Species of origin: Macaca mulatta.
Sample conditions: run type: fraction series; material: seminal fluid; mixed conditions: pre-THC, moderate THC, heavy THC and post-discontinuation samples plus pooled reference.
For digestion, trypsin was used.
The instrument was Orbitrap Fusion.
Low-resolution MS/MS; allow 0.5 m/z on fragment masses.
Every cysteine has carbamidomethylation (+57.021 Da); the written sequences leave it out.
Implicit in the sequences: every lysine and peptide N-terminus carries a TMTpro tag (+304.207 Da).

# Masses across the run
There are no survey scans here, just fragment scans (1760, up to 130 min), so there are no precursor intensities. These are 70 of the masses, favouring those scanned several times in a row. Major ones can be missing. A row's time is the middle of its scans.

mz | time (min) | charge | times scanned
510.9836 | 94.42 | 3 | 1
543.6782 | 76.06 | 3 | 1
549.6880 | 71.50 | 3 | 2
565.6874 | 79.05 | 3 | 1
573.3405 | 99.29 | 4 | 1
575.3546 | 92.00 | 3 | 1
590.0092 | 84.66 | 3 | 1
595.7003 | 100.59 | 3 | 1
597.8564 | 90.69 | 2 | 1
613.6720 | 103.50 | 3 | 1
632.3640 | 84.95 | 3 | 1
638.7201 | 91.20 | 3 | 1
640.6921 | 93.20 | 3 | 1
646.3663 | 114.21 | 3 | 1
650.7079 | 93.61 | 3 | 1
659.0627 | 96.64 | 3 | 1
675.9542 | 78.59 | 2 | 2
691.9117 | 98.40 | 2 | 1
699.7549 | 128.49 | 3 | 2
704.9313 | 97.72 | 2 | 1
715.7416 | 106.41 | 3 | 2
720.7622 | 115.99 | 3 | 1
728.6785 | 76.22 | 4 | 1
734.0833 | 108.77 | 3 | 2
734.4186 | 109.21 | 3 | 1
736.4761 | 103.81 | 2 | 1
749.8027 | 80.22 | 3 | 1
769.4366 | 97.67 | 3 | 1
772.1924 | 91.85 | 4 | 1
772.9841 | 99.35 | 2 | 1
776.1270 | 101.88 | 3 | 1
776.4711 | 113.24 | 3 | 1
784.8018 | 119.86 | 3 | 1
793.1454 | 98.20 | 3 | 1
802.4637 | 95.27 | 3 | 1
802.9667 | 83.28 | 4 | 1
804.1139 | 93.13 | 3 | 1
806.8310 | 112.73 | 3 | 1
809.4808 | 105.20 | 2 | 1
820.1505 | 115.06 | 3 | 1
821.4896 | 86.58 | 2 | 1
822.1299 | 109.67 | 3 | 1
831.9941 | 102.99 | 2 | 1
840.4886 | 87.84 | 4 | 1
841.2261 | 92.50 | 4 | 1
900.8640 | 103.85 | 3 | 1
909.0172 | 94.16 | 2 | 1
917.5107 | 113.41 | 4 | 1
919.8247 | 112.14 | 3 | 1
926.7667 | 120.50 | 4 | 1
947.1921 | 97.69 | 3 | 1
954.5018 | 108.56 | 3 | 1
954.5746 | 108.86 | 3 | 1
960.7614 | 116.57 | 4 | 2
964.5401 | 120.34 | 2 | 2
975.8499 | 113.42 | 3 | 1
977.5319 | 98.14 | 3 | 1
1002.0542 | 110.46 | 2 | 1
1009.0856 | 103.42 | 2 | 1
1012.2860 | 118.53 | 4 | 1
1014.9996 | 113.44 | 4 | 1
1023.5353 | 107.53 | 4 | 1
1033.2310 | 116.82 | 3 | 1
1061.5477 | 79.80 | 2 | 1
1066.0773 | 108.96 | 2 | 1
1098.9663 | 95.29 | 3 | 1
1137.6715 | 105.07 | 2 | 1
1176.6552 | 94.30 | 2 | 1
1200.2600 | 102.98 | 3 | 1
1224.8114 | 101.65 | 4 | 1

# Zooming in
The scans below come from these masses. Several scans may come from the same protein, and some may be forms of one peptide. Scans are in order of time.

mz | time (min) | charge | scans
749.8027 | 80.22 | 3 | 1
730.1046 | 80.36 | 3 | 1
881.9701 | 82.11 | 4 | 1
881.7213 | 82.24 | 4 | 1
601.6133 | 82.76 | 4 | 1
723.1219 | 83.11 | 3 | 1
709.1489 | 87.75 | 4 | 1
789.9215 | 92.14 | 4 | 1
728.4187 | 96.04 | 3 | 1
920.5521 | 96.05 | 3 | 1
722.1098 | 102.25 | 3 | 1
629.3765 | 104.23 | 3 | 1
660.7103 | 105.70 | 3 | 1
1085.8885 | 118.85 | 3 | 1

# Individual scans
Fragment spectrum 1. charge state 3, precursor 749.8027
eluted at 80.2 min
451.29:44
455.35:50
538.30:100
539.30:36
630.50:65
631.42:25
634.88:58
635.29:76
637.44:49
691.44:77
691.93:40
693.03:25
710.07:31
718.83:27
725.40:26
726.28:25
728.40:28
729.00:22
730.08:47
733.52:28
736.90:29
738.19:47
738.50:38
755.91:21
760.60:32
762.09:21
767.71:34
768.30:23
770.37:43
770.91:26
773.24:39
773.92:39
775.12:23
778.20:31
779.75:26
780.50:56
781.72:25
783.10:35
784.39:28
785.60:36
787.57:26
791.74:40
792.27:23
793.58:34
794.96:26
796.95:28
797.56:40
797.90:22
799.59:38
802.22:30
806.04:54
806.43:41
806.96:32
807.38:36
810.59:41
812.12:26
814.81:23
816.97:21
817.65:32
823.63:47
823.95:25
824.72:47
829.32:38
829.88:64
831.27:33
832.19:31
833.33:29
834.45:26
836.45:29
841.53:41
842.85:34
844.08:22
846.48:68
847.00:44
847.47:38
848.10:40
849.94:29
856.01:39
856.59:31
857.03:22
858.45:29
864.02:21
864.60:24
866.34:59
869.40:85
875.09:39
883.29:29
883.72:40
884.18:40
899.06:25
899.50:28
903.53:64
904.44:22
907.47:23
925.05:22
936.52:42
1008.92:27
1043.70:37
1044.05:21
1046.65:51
Proposed sequence: GKDVFIIQTVSK
Reliability: secure
From: Phosphoribosyl pyrophosphate synthase-associated protein 2 (PRPSAP2, A0A5F8ALD5)
Assignments: y1 at 451.29, y2 at 538.30, y2 iso1 at 539.30, b6++ at 634.88, y3 at 637.44, b7++ at 691.44, y4 at 738.50, b9++ at 806.04, y5 at 866.34, b11++ at 899.06

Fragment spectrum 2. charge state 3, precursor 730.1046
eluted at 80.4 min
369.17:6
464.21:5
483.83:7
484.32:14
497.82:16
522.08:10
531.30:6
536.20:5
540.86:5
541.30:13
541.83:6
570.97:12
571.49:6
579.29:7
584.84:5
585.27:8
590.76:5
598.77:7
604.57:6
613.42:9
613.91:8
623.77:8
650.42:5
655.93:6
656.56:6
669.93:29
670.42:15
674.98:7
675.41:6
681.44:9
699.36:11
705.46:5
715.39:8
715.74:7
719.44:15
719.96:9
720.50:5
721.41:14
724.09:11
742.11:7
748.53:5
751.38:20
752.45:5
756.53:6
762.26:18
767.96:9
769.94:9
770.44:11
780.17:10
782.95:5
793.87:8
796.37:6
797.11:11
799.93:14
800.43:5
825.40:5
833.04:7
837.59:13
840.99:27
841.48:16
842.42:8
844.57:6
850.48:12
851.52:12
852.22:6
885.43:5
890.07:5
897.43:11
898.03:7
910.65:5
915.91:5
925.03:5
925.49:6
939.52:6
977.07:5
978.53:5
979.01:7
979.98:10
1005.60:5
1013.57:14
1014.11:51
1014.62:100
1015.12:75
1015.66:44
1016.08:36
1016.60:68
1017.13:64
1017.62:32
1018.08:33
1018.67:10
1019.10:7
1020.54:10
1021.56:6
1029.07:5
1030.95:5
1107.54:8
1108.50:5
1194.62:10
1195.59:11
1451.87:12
Proposed sequence: KSGLSSGLVTAALYGR
Reliability: secure
From: Biotinidase (BTD, A0A1D5Q9Y5)
Assignments: b4++ at 497.82, b5++ at 541.30, y5 at 579.29, b7++ at 613.42, y6 at 650.42, b8++ at 669.93, b9++ at 719.44, precursor-H2O+++ at 724.09, y7 at 751.38, y7 iso1 at 752.45, b10++ at 770.44, b12++ at 840.99, y8 at 850.48, b13++ at 897.43, y10 at 1020.54, y10 iso1 at 1021.56, y11 at 1107.54, y11 iso1 at 1108.50, y12 at 1194.62, y15 at 1451.87

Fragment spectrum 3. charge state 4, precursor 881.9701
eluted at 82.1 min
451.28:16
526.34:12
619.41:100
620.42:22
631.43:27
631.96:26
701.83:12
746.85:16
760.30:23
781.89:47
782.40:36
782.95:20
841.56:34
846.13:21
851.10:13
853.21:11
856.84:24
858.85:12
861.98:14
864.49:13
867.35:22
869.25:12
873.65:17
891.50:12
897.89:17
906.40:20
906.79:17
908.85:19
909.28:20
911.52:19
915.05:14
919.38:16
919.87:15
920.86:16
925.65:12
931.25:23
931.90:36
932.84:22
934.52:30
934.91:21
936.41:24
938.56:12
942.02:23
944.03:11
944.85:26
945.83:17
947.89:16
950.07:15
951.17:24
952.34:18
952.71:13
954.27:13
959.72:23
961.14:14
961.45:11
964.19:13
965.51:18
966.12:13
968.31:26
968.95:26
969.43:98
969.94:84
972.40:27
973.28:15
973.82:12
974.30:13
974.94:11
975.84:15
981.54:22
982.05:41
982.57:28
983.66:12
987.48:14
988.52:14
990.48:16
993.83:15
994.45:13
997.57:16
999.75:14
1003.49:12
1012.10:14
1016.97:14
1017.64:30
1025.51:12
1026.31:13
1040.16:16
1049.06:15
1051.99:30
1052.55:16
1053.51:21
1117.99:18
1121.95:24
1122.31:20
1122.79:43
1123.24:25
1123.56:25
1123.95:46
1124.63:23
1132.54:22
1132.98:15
Proposed sequence: RPNCYLFFCPN(+0.98)EEACPLKPAK
Reliability: uncertain
Runners-up: RPN(+0.98)CYLFFCPNEEACPLKPAK (outside chance)
From: MANSC domain containing 1 (MANSC1, A0A1D5R7E9), if the peptide is right
Assignments for the first candidate: y1 at 451.28, y3 at 619.41, y3 iso1 at 620.42, b9++ at 781.89, b12++ at 952.71, b18+++ at 969.43, y12++ at 982.05, b13++ at 1016.97, b14++ at 1052.55, b15++ at 1132.54

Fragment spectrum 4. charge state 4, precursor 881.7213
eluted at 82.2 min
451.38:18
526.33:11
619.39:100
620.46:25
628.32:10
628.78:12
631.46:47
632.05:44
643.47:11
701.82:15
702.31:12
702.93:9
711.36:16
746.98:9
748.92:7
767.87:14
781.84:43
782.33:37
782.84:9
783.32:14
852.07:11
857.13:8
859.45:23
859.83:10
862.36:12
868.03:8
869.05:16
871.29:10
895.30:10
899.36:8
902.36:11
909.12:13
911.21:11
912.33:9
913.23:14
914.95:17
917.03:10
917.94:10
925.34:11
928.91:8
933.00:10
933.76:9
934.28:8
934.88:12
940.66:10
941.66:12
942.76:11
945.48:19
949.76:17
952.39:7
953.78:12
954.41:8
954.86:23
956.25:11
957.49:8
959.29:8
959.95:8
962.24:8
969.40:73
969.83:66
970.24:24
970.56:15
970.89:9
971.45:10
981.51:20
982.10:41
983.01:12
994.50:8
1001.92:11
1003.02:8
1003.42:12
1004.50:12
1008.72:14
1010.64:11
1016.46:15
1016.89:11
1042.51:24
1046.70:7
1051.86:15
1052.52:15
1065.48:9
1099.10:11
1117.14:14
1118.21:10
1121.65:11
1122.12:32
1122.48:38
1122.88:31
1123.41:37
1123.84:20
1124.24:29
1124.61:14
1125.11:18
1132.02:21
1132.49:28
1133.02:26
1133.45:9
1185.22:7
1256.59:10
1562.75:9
Proposed sequence: RPNCYLFFCPNEEACPLKPAK
Reliability: secure
From: MANSC domain containing 1 (MANSC1, A0A1D5R7E9)
Assignments: y1 at 451.38, y3 at 619.39, y3 iso1 at 620.46, b7++ at 628.32, y6++ at 631.46, b9++ at 781.84, y11++ at 933.00, b12++ at 952.39, b18+++ at 969.40, y12++ at 981.51, b13++ at 1016.46, y4 or b14++ at 1051.86, b15++ at 1132.02, b9 at 1562.75

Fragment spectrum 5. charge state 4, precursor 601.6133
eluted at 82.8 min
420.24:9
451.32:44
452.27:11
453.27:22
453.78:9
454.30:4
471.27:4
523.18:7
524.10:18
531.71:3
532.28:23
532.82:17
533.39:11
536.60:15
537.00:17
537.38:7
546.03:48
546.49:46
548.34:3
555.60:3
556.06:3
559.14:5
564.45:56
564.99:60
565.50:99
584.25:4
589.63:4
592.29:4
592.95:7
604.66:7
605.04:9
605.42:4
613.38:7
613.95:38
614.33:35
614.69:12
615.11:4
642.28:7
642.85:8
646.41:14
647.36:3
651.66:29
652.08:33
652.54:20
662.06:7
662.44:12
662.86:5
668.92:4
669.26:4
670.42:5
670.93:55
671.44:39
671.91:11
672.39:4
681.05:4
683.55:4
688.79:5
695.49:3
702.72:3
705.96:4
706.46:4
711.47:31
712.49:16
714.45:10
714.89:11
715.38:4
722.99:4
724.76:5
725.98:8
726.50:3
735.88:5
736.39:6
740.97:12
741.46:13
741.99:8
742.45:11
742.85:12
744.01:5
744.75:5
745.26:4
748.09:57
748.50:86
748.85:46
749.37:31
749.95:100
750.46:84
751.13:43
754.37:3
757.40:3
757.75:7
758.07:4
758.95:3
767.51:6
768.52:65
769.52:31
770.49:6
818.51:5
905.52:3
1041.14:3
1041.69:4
Proposed sequence: DLLFKDSAHGFLK
Reliability: secure
From: Serotransferrin (TF, F7DHR8)
Assignments: b1 at 420.24, y1 at 451.32, y1 iso1 at 452.27, y5++ at 453.27, y7++ at 532.28, y2 at 564.45, b11+++ at 614.33, b3 at 646.41, b3 iso1 at 647.36, b12+++ at 652.08, b6++ at 670.93, y3 at 711.47, y3 iso1 at 712.49, b7++ at 714.89, b8-H2O++ at 740.97, b8++ at 749.95, y4 at 768.52, y4 iso1 at 769.52, y5 at 905.52

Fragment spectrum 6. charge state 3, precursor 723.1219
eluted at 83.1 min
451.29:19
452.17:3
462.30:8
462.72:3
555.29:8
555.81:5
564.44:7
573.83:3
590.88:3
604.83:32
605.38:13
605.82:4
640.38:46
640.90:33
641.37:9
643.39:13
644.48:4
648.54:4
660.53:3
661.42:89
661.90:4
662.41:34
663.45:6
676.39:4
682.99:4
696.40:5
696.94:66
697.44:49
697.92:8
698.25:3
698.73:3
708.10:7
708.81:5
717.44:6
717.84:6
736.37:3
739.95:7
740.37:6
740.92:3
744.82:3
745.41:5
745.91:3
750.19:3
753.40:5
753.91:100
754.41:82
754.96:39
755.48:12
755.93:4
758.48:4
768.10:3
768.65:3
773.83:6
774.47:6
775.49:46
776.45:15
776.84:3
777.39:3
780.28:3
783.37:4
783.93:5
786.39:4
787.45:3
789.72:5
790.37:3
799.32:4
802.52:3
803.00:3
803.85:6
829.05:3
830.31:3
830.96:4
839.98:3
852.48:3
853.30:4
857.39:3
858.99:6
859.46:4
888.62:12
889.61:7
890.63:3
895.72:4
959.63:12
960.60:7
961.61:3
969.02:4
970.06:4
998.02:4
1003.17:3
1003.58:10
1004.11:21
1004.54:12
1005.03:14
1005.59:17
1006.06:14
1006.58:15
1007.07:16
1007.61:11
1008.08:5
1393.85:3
Proposed sequence: KGEWVALNPLK
Reliability: secure
From: Complement factor H (CFH, H9H3P6)
Assignments: y1 at 451.29, y1 iso1 at 452.17, b3++ at 462.30, y2 at 564.44, b5++ at 604.83, b6++ at 640.38, y3-H2O at 643.39, y3 at 661.42, b7++ at 696.94, b8++ at 753.91, y4-NH3 at 758.48, y4 at 775.49, y4 iso1 at 776.45, b10++ at 858.99, y5 at 888.62, y5 iso1 at 889.61, y6 at 959.63, y6 iso1 at 960.60

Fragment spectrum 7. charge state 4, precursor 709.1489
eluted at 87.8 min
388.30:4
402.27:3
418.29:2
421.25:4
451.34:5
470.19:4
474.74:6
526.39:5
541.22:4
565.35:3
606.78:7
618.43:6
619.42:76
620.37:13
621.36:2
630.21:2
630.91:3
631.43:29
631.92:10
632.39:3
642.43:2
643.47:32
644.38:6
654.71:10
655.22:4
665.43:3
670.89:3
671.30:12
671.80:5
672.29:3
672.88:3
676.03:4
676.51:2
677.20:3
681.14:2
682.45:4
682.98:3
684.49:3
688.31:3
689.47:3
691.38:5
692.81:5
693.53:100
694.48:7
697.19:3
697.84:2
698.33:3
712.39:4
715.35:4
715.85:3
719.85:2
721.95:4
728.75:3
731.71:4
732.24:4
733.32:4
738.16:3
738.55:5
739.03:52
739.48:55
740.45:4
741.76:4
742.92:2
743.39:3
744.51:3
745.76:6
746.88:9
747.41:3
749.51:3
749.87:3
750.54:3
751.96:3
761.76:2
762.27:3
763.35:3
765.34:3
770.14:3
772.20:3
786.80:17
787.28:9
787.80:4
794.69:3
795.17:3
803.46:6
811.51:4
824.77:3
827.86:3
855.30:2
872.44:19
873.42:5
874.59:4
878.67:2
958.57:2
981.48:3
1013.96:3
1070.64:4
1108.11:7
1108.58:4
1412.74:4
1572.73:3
Relative to scan 4, the neutral mass is about 690.29 Da lighter. Shared peaks include scan 4's y1, y3 and y6++. Shifted by that mass, divided by the ion's charge: that scan's b9 to 872.44 (b4 here), b13++ to 671.30 (b8++ here), b15++ to 786.80 (b10++ here).
Proposed sequence: LFFCPNEEACPLKPAK
Reliability: secure
From: MANSC domain containing 1 (MANSC1, A0A1D5R7E9)
Assignments: b1 at 418.29, y1 at 451.34, b2 at 565.35, y3 at 619.42, y3 iso1 at 620.37, y6++ at 631.43, y12+++ at 654.71, b8++ at 671.30, a3 at 684.49, b3 at 712.39, y8++ at 746.88, b10++ at 786.80, y9++ at 811.51, b4 at 872.44, b4 iso1 at 873.42, b9 at 1412.74, b10 at 1572.73

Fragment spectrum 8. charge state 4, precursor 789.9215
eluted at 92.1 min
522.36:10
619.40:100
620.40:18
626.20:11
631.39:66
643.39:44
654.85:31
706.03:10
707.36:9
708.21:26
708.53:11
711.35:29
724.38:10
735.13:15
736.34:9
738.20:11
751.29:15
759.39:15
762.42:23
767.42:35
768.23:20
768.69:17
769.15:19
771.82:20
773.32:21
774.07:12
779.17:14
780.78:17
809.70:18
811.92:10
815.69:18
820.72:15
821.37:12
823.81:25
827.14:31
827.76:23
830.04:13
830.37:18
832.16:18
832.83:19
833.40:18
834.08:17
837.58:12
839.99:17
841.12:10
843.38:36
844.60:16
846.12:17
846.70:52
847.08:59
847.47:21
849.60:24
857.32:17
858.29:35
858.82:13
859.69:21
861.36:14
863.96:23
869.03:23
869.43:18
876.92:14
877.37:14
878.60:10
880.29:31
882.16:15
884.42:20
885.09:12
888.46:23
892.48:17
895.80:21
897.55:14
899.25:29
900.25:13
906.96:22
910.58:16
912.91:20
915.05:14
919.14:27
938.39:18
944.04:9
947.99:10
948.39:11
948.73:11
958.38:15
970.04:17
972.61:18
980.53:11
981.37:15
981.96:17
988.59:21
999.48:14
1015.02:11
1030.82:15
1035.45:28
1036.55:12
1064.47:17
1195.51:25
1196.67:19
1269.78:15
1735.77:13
Compared with scan 7, the neutral mass is about 323.09 Da heavier. Shared peaks include scan 7's y3, y6++ and y12+++. Moved by the same mass, divided by the ion's charge: that scan's b2 to 888.46 (b4 here), b3 to 1035.45 (b5 here), b4 to 1195.51 (b6 here), b8++ to 832.83 (b10++ here), b9 to 1735.77 (b11 here).
Proposed sequence: CYLFFCPNEEACPLKPAK
Reliability: secure
From: MANSC domain containing 1 (MANSC1, A0A1D5R7E9)
Assignments: y2 at 522.36, y3 at 619.40, y3 iso1 at 620.40, y6++ at 631.39, y12+++ at 654.85, b10++ at 832.83, b4 at 888.46, b12++ at 948.73, b5 at 1035.45, b5 iso1 at 1036.55, b6 at 1195.51, b6 iso1 at 1196.67, b15++ at 1269.78, b11 at 1735.77

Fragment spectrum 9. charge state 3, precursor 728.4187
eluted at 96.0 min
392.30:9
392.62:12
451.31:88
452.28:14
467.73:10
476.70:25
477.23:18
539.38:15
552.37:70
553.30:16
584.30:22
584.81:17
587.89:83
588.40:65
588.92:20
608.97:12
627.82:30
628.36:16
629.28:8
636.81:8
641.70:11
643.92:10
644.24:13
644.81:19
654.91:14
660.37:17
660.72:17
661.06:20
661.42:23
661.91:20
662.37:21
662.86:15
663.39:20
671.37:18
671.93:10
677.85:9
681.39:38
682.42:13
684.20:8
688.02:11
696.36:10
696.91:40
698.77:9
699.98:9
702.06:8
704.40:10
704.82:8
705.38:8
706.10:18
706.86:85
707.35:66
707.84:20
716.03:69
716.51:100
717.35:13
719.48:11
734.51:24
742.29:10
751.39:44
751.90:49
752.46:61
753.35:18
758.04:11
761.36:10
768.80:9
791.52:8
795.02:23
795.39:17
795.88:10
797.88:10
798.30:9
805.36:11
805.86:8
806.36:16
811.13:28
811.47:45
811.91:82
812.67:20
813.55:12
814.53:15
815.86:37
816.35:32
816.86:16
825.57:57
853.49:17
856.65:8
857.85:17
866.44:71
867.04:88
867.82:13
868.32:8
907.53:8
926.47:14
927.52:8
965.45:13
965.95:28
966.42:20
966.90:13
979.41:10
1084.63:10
Proposed sequence: TFFLLGTTSSAAETK selected as M+1
Reliability: secure
From: Hexosyltransferase (B3GALT5, F7F9E6)
Assignments: y1 at 451.31, y1 iso1 at 452.28, y2 at 552.37, b9++ at 636.81, y3 at 681.39, b11-H2O++ at 706.86, b11++ at 716.03, b12++ at 751.90, y4 at 752.46, y4 iso1 at 753.35, b13++ at 816.35, b14++ at 866.44, b5 at 926.47, b5 iso1 at 927.52, b7 at 1084.63

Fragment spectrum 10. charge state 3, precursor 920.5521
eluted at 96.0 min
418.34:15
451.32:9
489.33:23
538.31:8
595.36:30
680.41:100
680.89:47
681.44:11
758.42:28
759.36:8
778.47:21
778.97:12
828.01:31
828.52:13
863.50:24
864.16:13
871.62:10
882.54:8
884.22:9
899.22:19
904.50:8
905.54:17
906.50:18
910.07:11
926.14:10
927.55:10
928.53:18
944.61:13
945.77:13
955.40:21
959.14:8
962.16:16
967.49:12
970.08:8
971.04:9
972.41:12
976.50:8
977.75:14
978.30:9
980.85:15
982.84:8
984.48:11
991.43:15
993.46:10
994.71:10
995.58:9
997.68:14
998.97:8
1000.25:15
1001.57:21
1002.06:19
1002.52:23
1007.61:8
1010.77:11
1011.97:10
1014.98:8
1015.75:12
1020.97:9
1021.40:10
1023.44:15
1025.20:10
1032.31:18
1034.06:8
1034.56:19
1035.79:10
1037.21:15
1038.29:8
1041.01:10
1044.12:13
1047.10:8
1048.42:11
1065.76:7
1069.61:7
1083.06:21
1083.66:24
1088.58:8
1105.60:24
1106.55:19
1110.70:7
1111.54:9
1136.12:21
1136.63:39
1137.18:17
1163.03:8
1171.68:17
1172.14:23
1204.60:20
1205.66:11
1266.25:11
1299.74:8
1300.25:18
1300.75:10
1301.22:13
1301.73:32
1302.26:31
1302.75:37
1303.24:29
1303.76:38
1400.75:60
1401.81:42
Proposed sequence: LAPNNLKPVVAEFYGSK
Reliability: secure
From: Serotransferrin (TF, F7DHR8)
Assignments: b1 at 418.34, y1 at 451.32, b2 at 489.33, y2 at 538.31, y3 at 595.36, b7++ at 680.41, y4 at 758.42, y4 iso1 at 759.36, b9++ at 778.47, b10++ at 828.01, b11++ at 863.50, y5 at 905.54, b6 at 927.55, b13++ at 1001.57, y6 at 1034.56, b14++ at 1083.06, y7-NH3 at 1088.58, y7 at 1105.60, y7 iso1 at 1106.55, b15++ at 1111.54, y15++ at 1136.63, y16++ at 1172.14, y8 at 1204.60, y8 iso1 at 1205.66, y9 at 1303.76, y10 at 1400.75, y10 iso1 at 1401.81

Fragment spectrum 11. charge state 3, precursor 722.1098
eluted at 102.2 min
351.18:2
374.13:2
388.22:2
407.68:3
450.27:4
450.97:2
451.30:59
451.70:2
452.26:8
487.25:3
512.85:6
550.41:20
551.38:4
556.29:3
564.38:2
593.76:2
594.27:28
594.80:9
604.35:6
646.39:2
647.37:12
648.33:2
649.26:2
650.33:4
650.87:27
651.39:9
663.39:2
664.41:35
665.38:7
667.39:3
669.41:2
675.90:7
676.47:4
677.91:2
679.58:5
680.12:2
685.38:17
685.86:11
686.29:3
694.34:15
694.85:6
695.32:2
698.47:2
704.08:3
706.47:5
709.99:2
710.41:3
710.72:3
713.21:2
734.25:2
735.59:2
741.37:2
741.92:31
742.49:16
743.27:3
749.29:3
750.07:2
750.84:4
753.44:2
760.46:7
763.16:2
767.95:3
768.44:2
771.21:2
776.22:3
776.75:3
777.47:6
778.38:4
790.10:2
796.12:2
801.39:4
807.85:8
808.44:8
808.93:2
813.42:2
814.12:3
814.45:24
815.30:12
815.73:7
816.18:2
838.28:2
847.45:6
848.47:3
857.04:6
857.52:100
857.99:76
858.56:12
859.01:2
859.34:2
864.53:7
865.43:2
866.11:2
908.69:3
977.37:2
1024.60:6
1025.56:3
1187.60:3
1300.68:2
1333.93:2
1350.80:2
Proposed sequence: GQNPLPLYLSLNVK
Reliability: secure
From: Phospholipase A2 (PLA2G4D, A0A1D5R1B7)
Assignments: y1 at 451.30, b7++ at 512.85, y2 at 550.41, y2 iso1 at 551.38, b8++ at 594.27, b3 at 604.35, y3-H2O at 646.39, y3-NH3 at 647.37, y3-NH3 iso1 at 648.33, b9++ at 650.87, y3 at 664.41, y3 iso1 at 665.38, y9++ at 675.90, b10-H2O++ at 685.38, b10++ at 694.34, b11-H2O++ at 741.92, y4-NH3 at 760.46, y4 at 777.47, b5 at 814.45, b5 iso1 at 815.30, b13++ at 857.52, y5 at 864.53, y5 iso1 at 865.43, b7 at 1024.60, b7 iso1 at 1025.56, b8 at 1187.60, y9 at 1350.80

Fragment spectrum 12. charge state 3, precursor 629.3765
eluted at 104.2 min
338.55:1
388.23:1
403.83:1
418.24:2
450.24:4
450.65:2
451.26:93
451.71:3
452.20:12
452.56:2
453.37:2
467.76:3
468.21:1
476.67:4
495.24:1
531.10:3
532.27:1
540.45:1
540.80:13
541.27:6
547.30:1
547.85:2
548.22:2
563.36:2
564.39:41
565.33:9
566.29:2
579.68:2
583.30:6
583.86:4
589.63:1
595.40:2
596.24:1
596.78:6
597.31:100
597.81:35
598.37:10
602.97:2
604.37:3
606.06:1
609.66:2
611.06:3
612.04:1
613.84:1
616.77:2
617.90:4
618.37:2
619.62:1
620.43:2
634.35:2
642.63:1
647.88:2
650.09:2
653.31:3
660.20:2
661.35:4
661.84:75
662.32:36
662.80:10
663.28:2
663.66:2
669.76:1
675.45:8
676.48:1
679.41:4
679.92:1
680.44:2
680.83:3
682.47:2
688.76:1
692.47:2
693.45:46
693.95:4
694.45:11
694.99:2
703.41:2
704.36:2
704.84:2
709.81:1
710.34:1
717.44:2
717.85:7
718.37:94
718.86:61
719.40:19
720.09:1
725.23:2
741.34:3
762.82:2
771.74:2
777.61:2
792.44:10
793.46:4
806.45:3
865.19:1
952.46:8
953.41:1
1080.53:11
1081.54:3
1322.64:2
Proposed sequence: INFLCQIEIK
Reliability: secure
From: Leukemia inhibitory factor receptor (EGK_16435, G7MV44)
Assignments: b1 at 418.24, y1 at 451.26, b5++ at 476.67, b6++ at 540.80, y2 at 564.39, y2 iso1 at 565.33, b7++ at 597.31, y7++ at 604.37, b3-H2O at 661.35, b8++ at 661.84, y3-H2O at 675.45, y3-H2O iso1 at 676.48, b3 at 679.41, y3 at 693.45, b9++ at 718.37, b4 at 792.44, b4 iso1 at 793.46, y4 at 806.45, b5 at 952.46, b5 iso1 at 953.41, b6 at 1080.53, b6 iso1 at 1081.54, b8 at 1322.64

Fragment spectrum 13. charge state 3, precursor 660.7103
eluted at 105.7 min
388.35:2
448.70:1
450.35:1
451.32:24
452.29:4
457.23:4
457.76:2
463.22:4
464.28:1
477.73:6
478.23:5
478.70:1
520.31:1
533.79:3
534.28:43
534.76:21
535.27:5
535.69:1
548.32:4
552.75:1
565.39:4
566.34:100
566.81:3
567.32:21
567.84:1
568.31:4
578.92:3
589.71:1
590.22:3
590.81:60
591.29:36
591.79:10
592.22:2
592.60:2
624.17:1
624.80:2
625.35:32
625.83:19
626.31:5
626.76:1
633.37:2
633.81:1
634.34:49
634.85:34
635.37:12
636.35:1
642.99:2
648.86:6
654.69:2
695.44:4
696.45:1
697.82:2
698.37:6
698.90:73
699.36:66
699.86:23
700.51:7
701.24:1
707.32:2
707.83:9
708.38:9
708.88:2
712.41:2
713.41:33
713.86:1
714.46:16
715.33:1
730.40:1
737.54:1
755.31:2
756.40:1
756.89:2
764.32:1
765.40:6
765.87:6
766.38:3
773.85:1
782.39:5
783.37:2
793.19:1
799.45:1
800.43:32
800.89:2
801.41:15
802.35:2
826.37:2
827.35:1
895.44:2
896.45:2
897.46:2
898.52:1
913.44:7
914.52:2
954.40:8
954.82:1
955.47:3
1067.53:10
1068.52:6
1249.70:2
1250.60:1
Proposed sequence: TWYAAGILSFDK
Reliability: secure
From: Peptidase S1 domain-containing protein (EGK_12957, G7NQN4)
Assignments: y1 at 451.32, y1 iso1 at 452.29, y5++ at 457.23, b6++ at 477.73, b7++ at 534.28, y2-H2O at 548.32, y2 at 566.34, b8++ at 590.81, b9-H2O++ at 625.35, b9++ at 634.34, b10-H2O++ at 698.90, b10++ at 707.83, y3 at 713.41, b11++ at 765.40, y4-H2O at 782.39, y4-H2O iso1 at 783.37, y4 at 800.43, y5-H2O at 895.44, y5-NH3 at 896.45, b5 at 897.46, b5 iso1 at 898.52, y5 at 913.44, y5 iso1 at 914.52, b6 at 954.40, b7 at 1067.53, b7 iso1 at 1068.52

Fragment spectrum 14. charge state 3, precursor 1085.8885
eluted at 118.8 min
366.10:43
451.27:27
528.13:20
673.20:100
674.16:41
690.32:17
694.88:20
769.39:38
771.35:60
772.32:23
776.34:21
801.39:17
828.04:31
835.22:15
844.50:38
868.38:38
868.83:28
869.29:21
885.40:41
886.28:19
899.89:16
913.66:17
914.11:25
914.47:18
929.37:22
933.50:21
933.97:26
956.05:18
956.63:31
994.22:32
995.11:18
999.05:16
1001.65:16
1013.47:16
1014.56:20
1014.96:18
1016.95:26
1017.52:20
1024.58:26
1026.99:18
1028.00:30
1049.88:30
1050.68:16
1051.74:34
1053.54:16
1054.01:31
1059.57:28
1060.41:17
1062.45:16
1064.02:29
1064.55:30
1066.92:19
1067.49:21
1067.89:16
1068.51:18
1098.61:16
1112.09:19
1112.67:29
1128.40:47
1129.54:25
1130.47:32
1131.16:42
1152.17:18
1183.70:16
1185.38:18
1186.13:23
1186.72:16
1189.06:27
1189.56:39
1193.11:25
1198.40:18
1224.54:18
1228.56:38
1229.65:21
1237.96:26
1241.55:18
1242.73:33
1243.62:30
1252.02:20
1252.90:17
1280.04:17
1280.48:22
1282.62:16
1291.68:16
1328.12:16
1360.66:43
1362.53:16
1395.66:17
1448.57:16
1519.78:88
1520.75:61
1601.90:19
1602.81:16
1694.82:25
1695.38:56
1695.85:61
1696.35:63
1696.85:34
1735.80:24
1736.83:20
Proposed sequence: TSIYPFLDFMPSPQVVGWNPCLEPR selected as M+1
Reliability: probable
From: Biotinidase (BTD, A0A1D5Q9Y5)
Assignments: b4 at 769.39, y6 at 771.35, y6 iso1 at 772.32, y13++ at 776.34, y15++ at 868.38, y7 at 885.40, y7 iso1 at 886.28, y16++ at 933.97, b14-H2O++ at 956.05, b6 at 1013.47, b15++ at 1014.56, b16++ at 1064.02, a7 at 1098.61, y19-H2O++ at 1112.67, y9 at 1128.40, y9 iso1 at 1129.54, b8 at 1241.55, b19++ at 1242.73, b10 at 1519.78, b10 iso1 at 1520.75, y15 at 1735.80, y15 iso1 at 1736.83

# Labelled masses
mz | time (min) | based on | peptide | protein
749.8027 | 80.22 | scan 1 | GKDVFIIQTVSK | PRPSAP2
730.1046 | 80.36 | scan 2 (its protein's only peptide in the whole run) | KSGLSSGLVTAALYGR | BTD (rests on one peptide)
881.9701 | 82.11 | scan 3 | RPNCYLFFCPN(+0.98)EEACPLKPAK (only a guess) | MANSC1, if the peptide is right
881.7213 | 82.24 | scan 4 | RPNCYLFFCPNEEACPLKPAK | MANSC1
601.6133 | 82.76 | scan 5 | DLLFKDSAHGFLK | Serotransferrin (F7DHR8)
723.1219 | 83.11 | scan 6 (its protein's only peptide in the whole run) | KGEWVALNPLK | CFH (rests on one peptide)
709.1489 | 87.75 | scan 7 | LFFCPNEEACPLKPAK | MANSC1
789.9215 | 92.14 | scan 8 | CYLFFCPNEEACPLKPAK | MANSC1
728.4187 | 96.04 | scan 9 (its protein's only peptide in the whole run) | TFFLLGTTSSAAETK selected as M+1 | B3GALT5 (rests on one peptide)
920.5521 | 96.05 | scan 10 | LAPNNLKPVVAEFYGSK | Serotransferrin (F7DHR8)
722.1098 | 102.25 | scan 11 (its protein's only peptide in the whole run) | GQNPLPLYLSLNVK | PLA2G4D (rests on one peptide)
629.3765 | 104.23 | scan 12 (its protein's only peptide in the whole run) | INFLCQIEIK | Leukemia inhibitory factor receptor (G7MV44) (rests on one peptide)
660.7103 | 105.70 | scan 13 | TWYAAGILSFDK | Peptidase S1 domain-containing protein (G7NQN4)
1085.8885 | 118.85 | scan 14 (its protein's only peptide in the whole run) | TSIYPFLDFMPSPQVVGWNPCLEPR selected as M+1 | BTD (rests on one peptide)

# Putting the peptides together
- Scans 2 and 14: 2 peptides of Biotinidase (BTD, A0A1D5Q9Y5). These scans cover residues 153-177 and 553-568 of its 573 residues.
- Scans 4, 7 and 8: 3 peptides of MANSC domain containing 1 (MANSC1, A0A1D5R7E9). These scans cover residues 92-112 of its 431 residues. Scan 3 may belong here too.
- Scans 5 and 10: 2 peptides of Serotransferrin (TF, F7DHR8). These scans cover residues 91-107 and 311-323 of its 698 residues.